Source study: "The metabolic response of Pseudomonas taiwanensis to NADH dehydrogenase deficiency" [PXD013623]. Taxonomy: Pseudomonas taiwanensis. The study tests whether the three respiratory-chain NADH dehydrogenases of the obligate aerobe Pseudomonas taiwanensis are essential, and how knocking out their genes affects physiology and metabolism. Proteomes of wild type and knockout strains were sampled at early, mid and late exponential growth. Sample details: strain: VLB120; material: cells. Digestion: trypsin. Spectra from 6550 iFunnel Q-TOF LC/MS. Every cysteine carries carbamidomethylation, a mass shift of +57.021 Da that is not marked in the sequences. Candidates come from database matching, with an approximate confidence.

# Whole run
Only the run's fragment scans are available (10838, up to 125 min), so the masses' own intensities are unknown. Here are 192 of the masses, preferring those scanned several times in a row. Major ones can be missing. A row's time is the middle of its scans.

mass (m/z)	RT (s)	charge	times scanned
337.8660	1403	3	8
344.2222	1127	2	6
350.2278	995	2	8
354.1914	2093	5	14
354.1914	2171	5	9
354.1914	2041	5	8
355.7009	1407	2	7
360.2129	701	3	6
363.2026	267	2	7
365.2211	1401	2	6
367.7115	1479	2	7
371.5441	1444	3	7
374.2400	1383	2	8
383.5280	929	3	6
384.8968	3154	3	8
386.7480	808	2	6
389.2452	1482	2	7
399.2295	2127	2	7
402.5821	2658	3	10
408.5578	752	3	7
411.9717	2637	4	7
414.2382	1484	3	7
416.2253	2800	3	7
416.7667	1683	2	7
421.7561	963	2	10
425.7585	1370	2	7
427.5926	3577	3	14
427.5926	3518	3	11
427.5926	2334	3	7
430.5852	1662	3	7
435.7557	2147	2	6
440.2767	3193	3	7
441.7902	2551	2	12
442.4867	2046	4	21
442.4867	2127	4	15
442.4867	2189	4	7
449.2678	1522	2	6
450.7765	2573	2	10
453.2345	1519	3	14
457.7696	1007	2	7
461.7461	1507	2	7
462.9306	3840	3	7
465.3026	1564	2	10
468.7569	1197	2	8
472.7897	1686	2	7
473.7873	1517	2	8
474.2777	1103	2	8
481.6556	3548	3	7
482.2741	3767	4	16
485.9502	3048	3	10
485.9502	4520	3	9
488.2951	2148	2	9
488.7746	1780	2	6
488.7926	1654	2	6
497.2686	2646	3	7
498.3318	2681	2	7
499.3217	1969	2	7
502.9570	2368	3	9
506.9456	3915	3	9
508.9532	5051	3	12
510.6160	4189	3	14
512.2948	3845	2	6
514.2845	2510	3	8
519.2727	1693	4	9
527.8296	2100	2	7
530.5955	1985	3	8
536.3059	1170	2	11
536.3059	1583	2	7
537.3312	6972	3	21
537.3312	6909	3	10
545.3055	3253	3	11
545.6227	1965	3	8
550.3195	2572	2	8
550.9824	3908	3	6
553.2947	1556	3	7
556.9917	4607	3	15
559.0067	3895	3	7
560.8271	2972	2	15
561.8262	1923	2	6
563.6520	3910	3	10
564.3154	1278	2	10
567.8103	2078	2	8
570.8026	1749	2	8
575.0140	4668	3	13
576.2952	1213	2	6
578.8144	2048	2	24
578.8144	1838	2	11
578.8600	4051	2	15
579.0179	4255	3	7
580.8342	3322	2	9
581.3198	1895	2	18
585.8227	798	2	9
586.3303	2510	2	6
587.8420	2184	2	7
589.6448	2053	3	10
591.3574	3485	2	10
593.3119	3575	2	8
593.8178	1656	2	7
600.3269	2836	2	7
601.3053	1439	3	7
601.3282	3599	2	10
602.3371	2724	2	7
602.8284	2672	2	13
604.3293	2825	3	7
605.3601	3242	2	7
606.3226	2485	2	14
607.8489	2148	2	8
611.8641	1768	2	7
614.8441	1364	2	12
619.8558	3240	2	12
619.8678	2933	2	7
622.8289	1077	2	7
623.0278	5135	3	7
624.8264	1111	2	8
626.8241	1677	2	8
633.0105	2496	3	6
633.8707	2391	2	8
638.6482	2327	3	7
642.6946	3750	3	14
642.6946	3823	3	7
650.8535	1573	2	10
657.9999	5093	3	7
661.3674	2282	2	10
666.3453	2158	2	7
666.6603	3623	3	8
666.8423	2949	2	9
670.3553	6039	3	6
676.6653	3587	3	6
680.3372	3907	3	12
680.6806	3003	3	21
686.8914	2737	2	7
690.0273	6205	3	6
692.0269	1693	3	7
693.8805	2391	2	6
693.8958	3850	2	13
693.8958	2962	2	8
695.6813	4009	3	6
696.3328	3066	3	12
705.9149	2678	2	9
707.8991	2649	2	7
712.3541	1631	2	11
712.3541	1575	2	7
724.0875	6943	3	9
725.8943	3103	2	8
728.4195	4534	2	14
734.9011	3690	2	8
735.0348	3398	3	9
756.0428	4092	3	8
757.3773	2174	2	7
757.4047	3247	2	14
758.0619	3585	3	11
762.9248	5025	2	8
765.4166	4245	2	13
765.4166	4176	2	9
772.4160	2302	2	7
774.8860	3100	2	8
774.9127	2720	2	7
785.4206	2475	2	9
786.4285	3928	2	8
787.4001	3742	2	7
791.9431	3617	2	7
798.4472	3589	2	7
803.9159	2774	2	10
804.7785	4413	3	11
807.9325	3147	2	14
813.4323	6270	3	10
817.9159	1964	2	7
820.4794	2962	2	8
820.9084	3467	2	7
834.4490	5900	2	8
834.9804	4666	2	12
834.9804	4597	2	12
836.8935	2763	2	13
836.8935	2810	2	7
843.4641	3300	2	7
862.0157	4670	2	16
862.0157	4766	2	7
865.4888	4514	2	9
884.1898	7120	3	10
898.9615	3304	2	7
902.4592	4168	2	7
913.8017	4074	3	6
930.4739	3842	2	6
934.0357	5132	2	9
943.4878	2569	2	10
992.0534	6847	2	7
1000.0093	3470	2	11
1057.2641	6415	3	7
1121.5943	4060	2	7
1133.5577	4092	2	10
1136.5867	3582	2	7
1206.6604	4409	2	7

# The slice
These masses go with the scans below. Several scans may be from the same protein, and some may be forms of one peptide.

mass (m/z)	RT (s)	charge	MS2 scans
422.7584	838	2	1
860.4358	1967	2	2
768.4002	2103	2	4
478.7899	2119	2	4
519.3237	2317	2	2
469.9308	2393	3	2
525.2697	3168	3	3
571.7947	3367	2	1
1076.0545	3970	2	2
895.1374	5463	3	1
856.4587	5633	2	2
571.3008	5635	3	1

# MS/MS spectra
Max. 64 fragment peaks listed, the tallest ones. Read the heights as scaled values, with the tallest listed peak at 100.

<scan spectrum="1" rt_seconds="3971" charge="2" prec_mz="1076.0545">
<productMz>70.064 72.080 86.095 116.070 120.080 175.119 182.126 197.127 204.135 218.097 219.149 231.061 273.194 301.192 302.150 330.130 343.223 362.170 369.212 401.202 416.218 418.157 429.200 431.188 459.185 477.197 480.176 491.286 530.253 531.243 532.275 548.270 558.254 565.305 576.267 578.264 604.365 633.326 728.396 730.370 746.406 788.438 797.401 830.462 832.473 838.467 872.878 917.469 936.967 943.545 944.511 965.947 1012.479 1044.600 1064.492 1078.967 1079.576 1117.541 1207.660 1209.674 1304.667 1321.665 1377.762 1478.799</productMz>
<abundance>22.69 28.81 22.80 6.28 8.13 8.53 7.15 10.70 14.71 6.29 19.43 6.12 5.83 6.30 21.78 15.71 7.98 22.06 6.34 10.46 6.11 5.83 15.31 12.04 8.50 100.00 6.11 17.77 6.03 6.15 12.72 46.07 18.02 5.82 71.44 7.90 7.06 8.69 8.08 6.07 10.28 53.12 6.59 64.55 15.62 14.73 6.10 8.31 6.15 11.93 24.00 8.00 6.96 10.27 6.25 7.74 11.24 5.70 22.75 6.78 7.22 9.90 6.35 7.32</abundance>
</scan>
Interpreted peaks: y2 +GK (204.135); y5 +SSI (491.286); y6 +I (604.365); y8 +PE (830.462); y9 +I (943.545); y10 +T (1044.600); y11 +Y (1207.660); y13 +GI (1377.762); y14 +T (1478.799); y15 2+ +P (788.438); b3 +FVD (362.170); b4 +D (477.197); b5 +V (576.267); b12 (1321.665); b4-H2O (459.185); b5-H2O (558.254); a2 (219.149); a5 (548.270); VP internal (197.127); DD internal (231.061); VDD internal (330.130); PTGI internal (369.212); VDDV internal (429.200); PTGIY internal (532.275); PTGIYT internal (633.326); imm. P (70.064); imm. V (72.080); imm. L/I (86.095); imm. F (120.080)
Proposed sequence: FVDDVPTGIYTIPEISSIGK [99%]
From: Soluble pyridine nucleotide transhydrogenase (sthA, A0ABR6V8M7)

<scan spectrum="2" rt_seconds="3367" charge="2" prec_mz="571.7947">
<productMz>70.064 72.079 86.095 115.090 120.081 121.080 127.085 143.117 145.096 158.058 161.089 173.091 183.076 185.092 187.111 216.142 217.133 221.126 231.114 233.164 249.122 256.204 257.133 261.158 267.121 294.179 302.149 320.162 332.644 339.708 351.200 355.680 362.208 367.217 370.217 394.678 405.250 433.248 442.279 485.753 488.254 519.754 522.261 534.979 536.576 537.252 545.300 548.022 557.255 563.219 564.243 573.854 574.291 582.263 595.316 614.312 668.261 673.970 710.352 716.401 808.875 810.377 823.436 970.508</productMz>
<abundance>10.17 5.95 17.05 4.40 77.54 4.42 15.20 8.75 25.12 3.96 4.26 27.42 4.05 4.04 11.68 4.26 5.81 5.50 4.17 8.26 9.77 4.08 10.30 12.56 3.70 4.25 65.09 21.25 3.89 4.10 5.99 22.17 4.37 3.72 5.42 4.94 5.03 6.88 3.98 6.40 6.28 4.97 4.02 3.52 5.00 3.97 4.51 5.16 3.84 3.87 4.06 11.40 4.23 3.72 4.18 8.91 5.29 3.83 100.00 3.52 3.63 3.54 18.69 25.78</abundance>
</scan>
Interpreted peaks: y2 +FK (294.179); y3 +G (351.200); y6 +PFD (710.352); y6 2+ (355.680); y7 +L (823.436); y8 +F (970.508); y8 2+ (485.753); b2 +AT (173.091); b3 +F (320.162); b4 +L (433.248); b3-H2O (302.149); a2 (145.096); a4 (405.250); TF-H2O internal (231.114); FL-CO internal (233.164); TF internal (249.122); FL internal (261.158); TFL internal (362.208); PFDGF internal (564.243); imm. P (70.064); imm. L/I (86.095); imm. F (120.081)
Proposed sequence: ATFLPFDGFK [99%]
From: UDP-3-O-acyl-N-acetylglucosamine deacetylase (lpxC, A0ABR6V8X9)

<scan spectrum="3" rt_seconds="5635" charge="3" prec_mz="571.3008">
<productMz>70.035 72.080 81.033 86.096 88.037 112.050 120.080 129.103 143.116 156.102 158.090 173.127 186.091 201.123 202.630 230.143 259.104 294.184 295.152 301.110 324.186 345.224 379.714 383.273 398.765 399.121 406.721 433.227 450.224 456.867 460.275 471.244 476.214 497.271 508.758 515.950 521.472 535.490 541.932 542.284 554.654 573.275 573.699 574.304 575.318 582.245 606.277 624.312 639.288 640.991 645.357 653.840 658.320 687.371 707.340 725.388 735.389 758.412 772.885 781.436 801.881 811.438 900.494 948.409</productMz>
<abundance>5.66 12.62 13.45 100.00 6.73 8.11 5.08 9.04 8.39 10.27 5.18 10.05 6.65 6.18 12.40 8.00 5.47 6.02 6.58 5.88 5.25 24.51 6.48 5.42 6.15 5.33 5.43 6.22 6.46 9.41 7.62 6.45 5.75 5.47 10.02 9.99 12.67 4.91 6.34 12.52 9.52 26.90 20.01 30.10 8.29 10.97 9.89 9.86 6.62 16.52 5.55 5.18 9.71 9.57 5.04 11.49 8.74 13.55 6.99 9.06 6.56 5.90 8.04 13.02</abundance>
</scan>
Interpreted peaks: y3 +AVR (345.224); y5 +ND (574.304); y6 +L (687.371); y7 +A (758.412); y7 2+ (379.714); y9 +AA (900.494); b4 (471.244); y1-NH3 (158.090); y8-H2O (811.438); y8-NH3 2+ (406.721); b3-H2O (324.186); a2 (201.123); imm. V (72.080); imm. L/I (86.096)
Proposed sequence: EVLEDLIAAALNDAVR [90%]
From: Nucleoid-associated protein HU747_20505 (HU747_20505, A0ABR6VBS7)

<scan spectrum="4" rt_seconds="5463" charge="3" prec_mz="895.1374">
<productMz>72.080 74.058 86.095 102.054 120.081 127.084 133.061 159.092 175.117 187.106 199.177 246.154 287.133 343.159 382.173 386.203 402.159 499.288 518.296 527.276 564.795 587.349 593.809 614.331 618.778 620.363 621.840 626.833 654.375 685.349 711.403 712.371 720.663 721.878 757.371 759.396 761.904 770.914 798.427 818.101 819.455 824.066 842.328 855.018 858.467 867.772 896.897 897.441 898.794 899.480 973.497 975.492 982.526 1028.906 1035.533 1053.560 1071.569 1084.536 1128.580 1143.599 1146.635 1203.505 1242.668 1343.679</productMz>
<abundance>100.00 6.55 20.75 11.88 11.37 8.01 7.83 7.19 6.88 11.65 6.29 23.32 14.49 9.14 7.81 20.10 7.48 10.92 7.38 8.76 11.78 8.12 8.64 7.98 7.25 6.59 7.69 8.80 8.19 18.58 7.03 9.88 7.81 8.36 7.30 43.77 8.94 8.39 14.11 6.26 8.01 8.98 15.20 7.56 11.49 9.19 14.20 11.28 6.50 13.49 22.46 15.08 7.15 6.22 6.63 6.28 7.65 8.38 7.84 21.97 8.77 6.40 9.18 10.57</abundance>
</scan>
Interpreted peaks: y1 +R (175.117); y2 +A (246.154); y5 +DLL (587.349); y7 +GD (759.396); y8 +V (858.467); y9 +D (973.497); y11 +GI (1143.599); y12 +V (1242.668); y12 2+ (621.840); b4 (287.133); b5 +V (386.203); b6 +I (499.288); b8 +DA (685.349); b9 +L (798.427); b10 +T (899.480); b12 +TA (1071.569); b13 +G (1128.580); y22-NH3 2+ (1084.536); b11-H2O (982.526); b12-H2O (1053.560); AGVD internal (343.159); imm. V (72.080); imm. T (74.058); imm. L/I (86.095)
Proposed sequence: SGAAVIDALTTAGVDVVGIDVGDDLLAR [99%]
From: D-alanine--D-alanine ligase (ddl, A0ABR6V8Y9)

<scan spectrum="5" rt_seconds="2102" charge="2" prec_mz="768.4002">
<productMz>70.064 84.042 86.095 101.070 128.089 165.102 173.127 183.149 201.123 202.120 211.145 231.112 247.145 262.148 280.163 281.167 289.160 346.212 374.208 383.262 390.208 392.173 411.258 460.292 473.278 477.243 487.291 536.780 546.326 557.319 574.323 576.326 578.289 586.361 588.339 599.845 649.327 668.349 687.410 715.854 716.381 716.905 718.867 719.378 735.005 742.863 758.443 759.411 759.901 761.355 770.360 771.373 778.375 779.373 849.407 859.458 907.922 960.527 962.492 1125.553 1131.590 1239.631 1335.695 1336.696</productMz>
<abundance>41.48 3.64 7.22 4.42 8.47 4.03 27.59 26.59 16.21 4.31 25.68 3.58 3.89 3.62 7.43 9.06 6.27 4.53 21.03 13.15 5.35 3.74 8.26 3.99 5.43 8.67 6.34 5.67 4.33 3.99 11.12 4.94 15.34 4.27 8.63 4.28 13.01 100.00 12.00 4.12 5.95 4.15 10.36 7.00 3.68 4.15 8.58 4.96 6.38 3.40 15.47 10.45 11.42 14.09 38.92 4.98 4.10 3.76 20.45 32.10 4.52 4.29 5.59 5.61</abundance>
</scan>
Interpreted peaks: y3 +GGR (289.160); y4 +T (390.208); y5 +S (477.243); y6 +T (578.289); y7 +A (649.327); y8 +E (778.375); y9 +A (849.407); y10 +I (962.492); y11 +Y (1125.553); y13 +PL (1335.695); y13 2+ (668.349); y14 2+ +T (718.867); b2 +VT (201.123); b4 +PL (411.258); b5 +Y (574.323); b6 +I (687.410); b7 +A (758.443); b3-H2O (280.163); a2 (173.127); a4 (383.262); a5 (546.326); parent-H2O 2+ (759.411); parent-NH3 2+ (759.901); PL-CO internal (183.149); PL internal (211.145); PLY internal (374.208); PLYI internal (487.291); imm. P (70.064); imm. L/I (86.095); y13 iso1 (1336.696)
Proposed sequence: VTPLYIAEATSTGGR [99%]
From: Organic hydroperoxide resistance protein (ICN73_13535, A0A7L9G959)

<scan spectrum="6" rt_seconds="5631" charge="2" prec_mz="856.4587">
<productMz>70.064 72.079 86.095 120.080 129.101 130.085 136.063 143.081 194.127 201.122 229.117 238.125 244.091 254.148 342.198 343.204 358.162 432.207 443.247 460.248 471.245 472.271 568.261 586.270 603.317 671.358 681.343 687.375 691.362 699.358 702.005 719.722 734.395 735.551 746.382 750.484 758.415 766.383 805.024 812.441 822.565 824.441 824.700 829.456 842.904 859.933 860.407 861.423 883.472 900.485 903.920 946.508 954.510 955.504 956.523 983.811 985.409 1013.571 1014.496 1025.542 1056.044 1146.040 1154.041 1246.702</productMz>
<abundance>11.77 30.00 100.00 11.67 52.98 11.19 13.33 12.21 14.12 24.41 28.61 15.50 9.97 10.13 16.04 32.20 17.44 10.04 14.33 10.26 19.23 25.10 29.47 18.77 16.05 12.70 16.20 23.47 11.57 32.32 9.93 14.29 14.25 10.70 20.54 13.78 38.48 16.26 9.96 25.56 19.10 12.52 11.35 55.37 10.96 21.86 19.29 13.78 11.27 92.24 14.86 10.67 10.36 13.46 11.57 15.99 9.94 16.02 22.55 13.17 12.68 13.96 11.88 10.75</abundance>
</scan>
Same neutral mass as scan 3, at another charge and at about the same time. Recurring here: scan 3's b4, y6, y7 and y9.
Interpreted peaks: y4 (460.248); y6 +LN (687.375); y7 +A (758.415); y8 +A (829.456); y9 +A (900.485); y10 +I (1013.571); b2 +EV (229.117); b3 +L (342.198); b4 +E (471.245); b5 +D (586.270); b6 +L (699.358); b7 +I (812.441); b8 +A (883.472); b9 +A (954.510); b10 +A (1025.542); b5-H2O (568.261); b6-H2O (681.343); a2 (201.122); a4 (443.247); a6 (671.358); AA internal (143.081); LED internal (358.162); imm. V (72.079); imm. L/I (86.095)
Proposed sequence: EVLEDLIAAALNDAVR [99%]
From: Nucleoid-associated protein HU747_20505 (HU747_20505, A0ABR6VBS7)

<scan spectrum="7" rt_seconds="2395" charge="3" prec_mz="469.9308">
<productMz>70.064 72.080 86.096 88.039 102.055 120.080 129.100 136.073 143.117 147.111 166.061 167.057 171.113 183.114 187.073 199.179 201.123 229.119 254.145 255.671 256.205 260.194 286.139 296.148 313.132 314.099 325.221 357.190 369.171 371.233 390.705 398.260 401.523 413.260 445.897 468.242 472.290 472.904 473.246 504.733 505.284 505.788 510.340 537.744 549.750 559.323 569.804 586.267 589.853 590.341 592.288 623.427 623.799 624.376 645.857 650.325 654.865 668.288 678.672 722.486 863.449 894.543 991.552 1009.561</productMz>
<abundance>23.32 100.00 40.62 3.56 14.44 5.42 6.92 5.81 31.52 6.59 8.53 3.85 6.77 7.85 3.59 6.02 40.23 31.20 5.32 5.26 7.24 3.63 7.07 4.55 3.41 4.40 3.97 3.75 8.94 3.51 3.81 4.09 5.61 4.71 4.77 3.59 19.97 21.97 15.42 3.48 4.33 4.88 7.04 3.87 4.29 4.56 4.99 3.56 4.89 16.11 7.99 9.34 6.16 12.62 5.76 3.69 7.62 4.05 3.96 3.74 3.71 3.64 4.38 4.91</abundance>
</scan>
Interpreted peaks: y1 +K (147.111); y2 +L (260.194); y4 +LH (510.340); y4 2+ (255.671); y5 +I (623.427); y6 +V (722.486); y8 +N[+0.9840]G (894.543); y9 +D (1009.561); y9 2+ (505.284); y11 2+ +GL (590.341); y12 2+ +E (654.865); b2 +VE (229.119); b3 +G (286.139); y1-H2O (129.100); y9-H2O (991.552); y12-H2O 2+ (645.857); b7-H2O (668.288); a2 (201.123); GL-CO internal (143.117); GL internal (171.113); EG internal (187.073); imm. V (72.080); imm. L/I (86.096); imm. D (88.039); imm. E (102.055); y9 2+ iso1 (505.788)
Proposed sequence: VEGLDN[+0.9840]GVILHLK [98%]
From: Soluble pyridine nucleotide transhydrogenase (sthA, A0ABR6V8M7)

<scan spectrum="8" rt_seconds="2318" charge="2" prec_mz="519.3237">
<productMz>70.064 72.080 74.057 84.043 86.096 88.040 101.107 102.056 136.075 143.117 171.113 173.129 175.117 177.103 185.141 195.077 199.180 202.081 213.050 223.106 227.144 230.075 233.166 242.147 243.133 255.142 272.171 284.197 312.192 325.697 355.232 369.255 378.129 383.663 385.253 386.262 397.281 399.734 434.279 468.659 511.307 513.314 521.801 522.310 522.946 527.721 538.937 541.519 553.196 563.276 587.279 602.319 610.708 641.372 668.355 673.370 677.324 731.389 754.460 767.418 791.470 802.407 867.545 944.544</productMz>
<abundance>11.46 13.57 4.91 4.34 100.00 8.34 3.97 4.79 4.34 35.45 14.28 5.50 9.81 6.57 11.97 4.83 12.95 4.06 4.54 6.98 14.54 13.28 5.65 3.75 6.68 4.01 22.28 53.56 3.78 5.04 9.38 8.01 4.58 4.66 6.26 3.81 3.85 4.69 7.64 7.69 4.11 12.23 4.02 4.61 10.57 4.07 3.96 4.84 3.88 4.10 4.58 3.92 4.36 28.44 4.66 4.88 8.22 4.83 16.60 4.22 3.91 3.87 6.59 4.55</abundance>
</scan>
Interpreted peaks: y1 +R (175.117); y2 +P (272.171); y3 +L (385.253); y4 +Q (513.314); y5 +Q (641.372); y6 +L (754.460); y7 +L (867.545); y7 2+ (434.279); b2 +GL (171.113); b3 +L (284.197); b4 +L (397.281); y2-NH3 (255.142); a2 (143.117); LLQ internal (355.232); imm. P (70.064); imm. Q-NH3 (84.043); imm. L/I (86.096)
Proposed sequence: GLLLQQLPR [99%]
From: 33 kDa chaperonin (hslO, A0ABR6VAA0)

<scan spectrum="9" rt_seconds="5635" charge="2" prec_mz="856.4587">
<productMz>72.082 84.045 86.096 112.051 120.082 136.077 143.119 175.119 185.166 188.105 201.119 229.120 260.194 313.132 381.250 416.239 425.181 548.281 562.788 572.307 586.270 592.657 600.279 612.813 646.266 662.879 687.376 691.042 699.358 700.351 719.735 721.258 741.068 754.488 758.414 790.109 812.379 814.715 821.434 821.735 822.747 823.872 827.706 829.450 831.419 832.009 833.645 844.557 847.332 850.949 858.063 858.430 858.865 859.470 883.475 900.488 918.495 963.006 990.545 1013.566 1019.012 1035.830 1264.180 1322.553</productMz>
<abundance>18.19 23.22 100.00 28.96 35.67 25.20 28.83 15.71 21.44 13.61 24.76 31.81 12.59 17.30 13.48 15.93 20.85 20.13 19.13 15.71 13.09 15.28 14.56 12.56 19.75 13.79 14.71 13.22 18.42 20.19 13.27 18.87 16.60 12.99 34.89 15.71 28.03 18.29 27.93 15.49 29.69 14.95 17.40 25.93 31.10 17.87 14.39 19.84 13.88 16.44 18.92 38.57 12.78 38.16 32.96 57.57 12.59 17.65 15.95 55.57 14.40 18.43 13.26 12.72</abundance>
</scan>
The same precursor as scan 6 and at about the same time. Recurring here: that scan's b5, b6, b8, y6, y7, y8, y9 and y10.
Interpreted peaks: y1 +R (175.119); y6 (687.376); y7 +A (758.414); y8 +A (829.450); y9 +A (900.488); y10 +I (1013.566); b2 +EV (229.120); b5 +LED (586.270); b6 +L (699.358); b8 +IA (883.475); imm. V (72.082); imm. E-H2O (84.045); imm. L/I (86.096)
Proposed sequence: EVLEDLIAAALNDAVR [98%]
From: Nucleoid-associated protein HU747_20505 (HU747_20505, A0ABR6VBS7)

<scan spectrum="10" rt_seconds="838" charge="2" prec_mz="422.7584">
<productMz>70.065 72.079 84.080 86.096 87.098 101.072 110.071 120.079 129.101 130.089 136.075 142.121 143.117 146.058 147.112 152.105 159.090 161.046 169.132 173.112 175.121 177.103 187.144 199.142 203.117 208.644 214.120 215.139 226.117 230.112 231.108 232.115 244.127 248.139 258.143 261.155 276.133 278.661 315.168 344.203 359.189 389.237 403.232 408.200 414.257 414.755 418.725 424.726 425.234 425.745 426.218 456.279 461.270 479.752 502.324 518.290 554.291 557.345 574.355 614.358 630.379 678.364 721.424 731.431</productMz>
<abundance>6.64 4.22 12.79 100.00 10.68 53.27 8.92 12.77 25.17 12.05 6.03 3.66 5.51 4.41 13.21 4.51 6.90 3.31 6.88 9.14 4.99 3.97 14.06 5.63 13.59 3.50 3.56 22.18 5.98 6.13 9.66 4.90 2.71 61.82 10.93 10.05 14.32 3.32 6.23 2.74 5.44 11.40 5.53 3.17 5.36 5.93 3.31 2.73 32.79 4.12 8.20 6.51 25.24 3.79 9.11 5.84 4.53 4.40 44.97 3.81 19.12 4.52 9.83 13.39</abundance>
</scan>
Interpreted peaks: y1 +K (147.112); y3 +LE (389.237); y4 +L (502.324); y5 +Q (630.379); y6 +T (731.431); b2 +LT (215.139); b4 +QL (456.279); y1-H2O (129.101); y2-H2O (258.143); a2 (187.144); imm. K-NH3 (84.080); imm. L/I (86.096); imm. Q (101.072); imm. L/I iso1 (87.098)
Proposed sequence: LTQLLEK [98%]
From: Outer-membrane lipoprotein carrier protein (lolA, A0A7L9GEJ1)

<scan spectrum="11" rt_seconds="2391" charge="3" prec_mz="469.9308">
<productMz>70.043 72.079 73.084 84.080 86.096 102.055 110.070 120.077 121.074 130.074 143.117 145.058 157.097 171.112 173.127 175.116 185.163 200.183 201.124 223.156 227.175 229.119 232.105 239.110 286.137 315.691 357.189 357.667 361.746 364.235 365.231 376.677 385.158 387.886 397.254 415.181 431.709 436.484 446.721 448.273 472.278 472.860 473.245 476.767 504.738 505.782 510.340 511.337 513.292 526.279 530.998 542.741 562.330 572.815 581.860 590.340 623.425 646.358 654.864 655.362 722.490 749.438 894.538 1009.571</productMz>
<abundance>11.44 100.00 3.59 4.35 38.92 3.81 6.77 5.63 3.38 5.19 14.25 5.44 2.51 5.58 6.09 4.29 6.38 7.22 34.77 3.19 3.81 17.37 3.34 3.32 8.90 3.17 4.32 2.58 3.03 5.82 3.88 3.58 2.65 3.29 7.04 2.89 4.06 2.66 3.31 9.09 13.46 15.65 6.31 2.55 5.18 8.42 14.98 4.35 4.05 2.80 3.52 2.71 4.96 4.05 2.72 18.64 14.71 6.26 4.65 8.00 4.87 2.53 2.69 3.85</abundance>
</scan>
The same precursor as scan 7 and at about the same time. Shared peaks include scan 7's b3, y4, y5, y6, y8, y9, y11 2+ and y12 2+.
Interpreted peaks: y3 +HLK (397.254); y4 +L (510.340); y5 +I (623.425); y6 +V (722.490); y6 2+ (361.746); y8 +N[+0.9840]G (894.538); y9 +D (1009.571); y11 2+ +GL (590.340); y12 2+ +E (654.864); b2 +VE (229.119); b3 +G (286.137); y12-NH3 2+ (646.358); a2 (201.124); GL-CO internal (143.117); GV internal (157.097); GL internal (171.112); IL internal (227.175); ILH internal (364.235); EGLD internal (415.181); imm. V (72.079); imm. K-NH3 (84.080); imm. L/I (86.096); imm. E (102.055); imm. H (110.070)
Proposed sequence: VEGLDN[+0.9840]GVILHLK [95%]
From: Soluble pyridine nucleotide transhydrogenase (sthA, A0ABR6V8M7)

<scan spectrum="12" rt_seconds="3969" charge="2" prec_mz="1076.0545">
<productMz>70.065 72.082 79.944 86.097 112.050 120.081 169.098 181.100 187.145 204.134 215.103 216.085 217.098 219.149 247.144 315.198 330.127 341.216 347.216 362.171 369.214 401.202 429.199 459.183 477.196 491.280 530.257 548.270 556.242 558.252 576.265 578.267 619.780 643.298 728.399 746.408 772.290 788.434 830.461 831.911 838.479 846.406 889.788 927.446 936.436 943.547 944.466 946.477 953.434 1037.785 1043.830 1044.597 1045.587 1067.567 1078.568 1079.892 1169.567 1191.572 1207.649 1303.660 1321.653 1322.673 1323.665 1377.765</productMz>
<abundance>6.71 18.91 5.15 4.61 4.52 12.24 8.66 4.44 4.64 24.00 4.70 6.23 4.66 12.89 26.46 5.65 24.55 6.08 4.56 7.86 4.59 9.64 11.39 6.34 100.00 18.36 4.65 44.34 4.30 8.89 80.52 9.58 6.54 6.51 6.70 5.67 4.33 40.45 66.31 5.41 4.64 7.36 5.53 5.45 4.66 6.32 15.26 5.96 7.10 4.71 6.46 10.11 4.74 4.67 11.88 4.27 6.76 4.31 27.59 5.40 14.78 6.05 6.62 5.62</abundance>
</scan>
Same precursor as scan 1 and at about the same time. The peaks in common include scan 1's y2, y5, y8, y9, y10, y11, y13 and y15 2+.
Interpreted peaks: y2 +GK (204.134); y5 +SSI (491.280); y8 +PEI (830.461); y9 +I (943.547); y10 +T (1044.597); y11 +Y (1207.649); y13 +GI (1377.765); y15 2+ +PT (788.434); b2 +FV (247.144); b3 +D (362.171); b4 +D (477.196); b5 +V (576.265); b9 (944.466); b12 +YTI (1321.653); b4-H2O (459.183); b5-H2O (558.252); b12-H2O (1303.660); a2 (219.149); a5 (548.270); parent-NH3 2+ (1067.567); VD internal (215.103); VDD internal (330.127); PTGI internal (369.214); VDDV internal (429.199); imm. P (70.065); imm. V (72.082); imm. L/I (86.097); imm. F (120.081)
Proposed sequence: FVDDVPTGIYTIPEISSIGK [99%]
From: Soluble pyridine nucleotide transhydrogenase (sthA, A0ABR6V8M7)

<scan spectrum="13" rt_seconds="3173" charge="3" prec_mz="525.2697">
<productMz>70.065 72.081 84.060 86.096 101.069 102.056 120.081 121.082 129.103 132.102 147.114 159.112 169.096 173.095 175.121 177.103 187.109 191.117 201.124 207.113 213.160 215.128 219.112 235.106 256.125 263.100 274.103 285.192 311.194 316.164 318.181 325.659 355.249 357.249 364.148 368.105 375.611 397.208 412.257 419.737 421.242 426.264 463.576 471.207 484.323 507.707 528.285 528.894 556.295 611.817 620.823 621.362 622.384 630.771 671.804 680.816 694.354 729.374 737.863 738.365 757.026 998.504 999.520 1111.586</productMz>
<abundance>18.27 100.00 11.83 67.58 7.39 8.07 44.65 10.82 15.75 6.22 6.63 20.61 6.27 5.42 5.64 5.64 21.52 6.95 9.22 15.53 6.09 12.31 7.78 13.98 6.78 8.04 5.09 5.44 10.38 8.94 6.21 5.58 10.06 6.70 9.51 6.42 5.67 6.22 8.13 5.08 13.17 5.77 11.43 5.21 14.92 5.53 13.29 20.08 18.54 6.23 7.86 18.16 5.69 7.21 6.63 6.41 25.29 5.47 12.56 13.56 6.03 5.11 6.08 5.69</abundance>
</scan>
Interpreted peaks: y1 +R (175.121); y4 +PVL (484.323); y5 2+ +H (311.194); y8 +DFD (998.504); y9 +I (1111.586); y9 2+ (556.295); y10 2+ +E (620.823); y11 2+ +F (694.354); y12 2+ +S (737.863); b2 +VS (187.109); y10-H2O 2+ (611.817); b2-H2O (169.096); b3-H2O (316.164); a2 (159.112); SF-CO internal (207.113); VL internal (213.160); SF internal (235.106); DF internal (263.100); SFE internal (364.148); imm. P (70.065); imm. V (72.081); imm. L/I (86.096); imm. E (102.056); imm. F (120.081); y12 2+ iso1 (738.365)
Proposed sequence: VSFEIDFDHPVLR [99%]
From: UDP-3-O-acyl-N-acetylglucosamine deacetylase (lpxC, A0ABR6V8X9)

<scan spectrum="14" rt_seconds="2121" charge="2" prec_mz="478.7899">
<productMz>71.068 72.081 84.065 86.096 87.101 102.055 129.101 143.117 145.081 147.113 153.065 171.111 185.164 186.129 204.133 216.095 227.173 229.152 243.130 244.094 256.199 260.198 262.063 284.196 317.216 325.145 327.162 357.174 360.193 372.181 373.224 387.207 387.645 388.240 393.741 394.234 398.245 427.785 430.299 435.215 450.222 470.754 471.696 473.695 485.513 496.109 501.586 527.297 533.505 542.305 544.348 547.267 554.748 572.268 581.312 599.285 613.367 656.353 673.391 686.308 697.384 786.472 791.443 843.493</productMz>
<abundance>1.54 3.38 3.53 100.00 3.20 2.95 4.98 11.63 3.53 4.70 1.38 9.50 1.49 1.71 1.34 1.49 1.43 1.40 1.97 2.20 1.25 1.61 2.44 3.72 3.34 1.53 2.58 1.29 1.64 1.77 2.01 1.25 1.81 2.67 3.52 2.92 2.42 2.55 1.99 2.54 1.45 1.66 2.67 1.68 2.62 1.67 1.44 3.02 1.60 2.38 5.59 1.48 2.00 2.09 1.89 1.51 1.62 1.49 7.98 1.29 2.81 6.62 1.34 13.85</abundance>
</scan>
Interpreted peaks: y1 +K (147.113); y2 +I (260.198); y3 +G (317.216); y4 +I (430.299); y5 +N (544.348); y6 +E (673.391); y7 +L (786.472); y7 2+ (393.741); y8 +G (843.493); b2 +LG (171.111); b3 +L (284.196); b7 (697.384); y1-H2O (129.101); y6-NH3 (656.353); a2 (143.117); a3 (256.199); EN internal (244.094); LEN internal (357.174); imm. L/I (86.096); imm. E (102.055); imm. L/I iso1 (87.101)
Proposed sequence: LGLENIGIK [99%]
From: Soluble pyridine nucleotide transhydrogenase (sthA, A0ABR6V8M7)

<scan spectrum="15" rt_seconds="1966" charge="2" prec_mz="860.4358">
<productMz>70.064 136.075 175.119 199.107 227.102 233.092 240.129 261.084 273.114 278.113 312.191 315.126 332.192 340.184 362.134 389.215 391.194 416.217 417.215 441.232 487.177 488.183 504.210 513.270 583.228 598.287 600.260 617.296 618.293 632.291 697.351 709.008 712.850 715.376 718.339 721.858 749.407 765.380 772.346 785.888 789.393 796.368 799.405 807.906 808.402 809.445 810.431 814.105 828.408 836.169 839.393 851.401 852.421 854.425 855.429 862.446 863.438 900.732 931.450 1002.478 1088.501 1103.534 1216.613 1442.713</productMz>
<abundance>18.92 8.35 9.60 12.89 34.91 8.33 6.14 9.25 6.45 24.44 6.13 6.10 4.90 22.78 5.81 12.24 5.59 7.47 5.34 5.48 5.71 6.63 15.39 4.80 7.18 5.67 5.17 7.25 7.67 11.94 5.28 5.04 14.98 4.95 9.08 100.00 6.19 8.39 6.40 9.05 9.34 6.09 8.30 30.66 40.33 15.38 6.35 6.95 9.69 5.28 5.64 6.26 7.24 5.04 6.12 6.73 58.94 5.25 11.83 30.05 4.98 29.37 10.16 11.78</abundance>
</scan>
Interpreted peaks: none
Proposed sequence: no peptide assigned

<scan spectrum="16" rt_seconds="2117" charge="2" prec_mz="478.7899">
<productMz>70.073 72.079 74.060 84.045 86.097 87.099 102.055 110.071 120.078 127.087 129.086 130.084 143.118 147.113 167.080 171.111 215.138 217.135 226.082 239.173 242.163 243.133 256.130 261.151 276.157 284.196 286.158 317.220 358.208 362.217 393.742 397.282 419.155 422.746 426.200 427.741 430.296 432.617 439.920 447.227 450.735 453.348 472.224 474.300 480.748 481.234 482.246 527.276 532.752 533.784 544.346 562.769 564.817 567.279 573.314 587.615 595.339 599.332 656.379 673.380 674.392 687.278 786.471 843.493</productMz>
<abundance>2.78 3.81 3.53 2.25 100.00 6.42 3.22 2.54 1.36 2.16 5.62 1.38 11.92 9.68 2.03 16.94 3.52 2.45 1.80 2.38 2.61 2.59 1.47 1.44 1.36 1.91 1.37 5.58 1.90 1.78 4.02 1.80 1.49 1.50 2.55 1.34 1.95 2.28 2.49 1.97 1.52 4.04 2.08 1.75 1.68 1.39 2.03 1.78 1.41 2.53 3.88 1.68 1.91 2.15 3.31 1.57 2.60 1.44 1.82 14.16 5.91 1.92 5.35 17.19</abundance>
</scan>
The same precursor as scan 14 and at about the same time. The peaks in common include scan 14's y1, y3, y4, y5, y6, y7, y7 2+ and y8.
Interpreted peaks: y1 +K (147.113); y3 +GI (317.220); y4 +I (430.296); y5 +N (544.346); y6 +E (673.380); y7 +L (786.471); y7 2+ (393.742); y8 +G (843.493); b2 +LG (171.111); b3 +L (284.196); b5 +EN (527.276); y1-NH3 (130.084); a2 (143.118); LE-CO internal (215.138); LE internal (243.133); imm. E-H2O (84.045); imm. L/I (86.097); imm. E (102.055); imm. L/I iso1 (87.099)
Proposed sequence: LGLENIGIK [99%]
From: Soluble pyridine nucleotide transhydrogenase (sthA, A0ABR6V8M7)

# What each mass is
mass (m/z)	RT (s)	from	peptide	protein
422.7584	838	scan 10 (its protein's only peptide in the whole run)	LTQLLEK	lolA (rests on one peptide)
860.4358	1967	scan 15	unlabelled	-
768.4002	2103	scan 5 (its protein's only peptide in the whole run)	VTPLYIAEATSTGGR	Organic hydroperoxide resistance protein (A0A7L9G959) (rests on one peptide)
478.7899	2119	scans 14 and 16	LGLENIGIK	sthA
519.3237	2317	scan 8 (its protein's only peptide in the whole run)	GLLLQQLPR	hslO (rests on one peptide)
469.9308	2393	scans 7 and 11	VEGLDN[+0.9840]GVILHLK	sthA
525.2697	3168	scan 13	VSFEIDFDHPVLR	lpxC
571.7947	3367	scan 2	ATFLPFDGFK	lpxC
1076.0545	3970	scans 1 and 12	FVDDVPTGIYTIPEISSIGK	sthA
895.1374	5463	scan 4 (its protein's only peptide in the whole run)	SGAAVIDALTTAGVDVVGIDVGDDLLAR	ddl (rests on one peptide)
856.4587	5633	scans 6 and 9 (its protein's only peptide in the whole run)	EVLEDLIAAALNDAVR	Nucleoid-associated protein HU747_20505 (A0ABR6VBS7) (rests on one peptide)
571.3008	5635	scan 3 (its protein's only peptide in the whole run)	EVLEDLIAAALNDAVR	Nucleoid-associated protein HU747_20505 (A0ABR6VBS7) (rests on one peptide)

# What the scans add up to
- Scans 1, 7, 11, 12, 14 and 16: 3 peptides of Soluble pyridine nucleotide transhydrogenase (sthA, A0ABR6V8M7). These scans cover residues 242-254, 277-285 and 340-359 of its 464 residues.
- Scans 2 and 13: 2 peptides of UDP-3-O-acyl-N-acetylglucosamine deacetylase (lpxC, A0ABR6V8X9). These scans cover residues 144-166 of its 303 residues.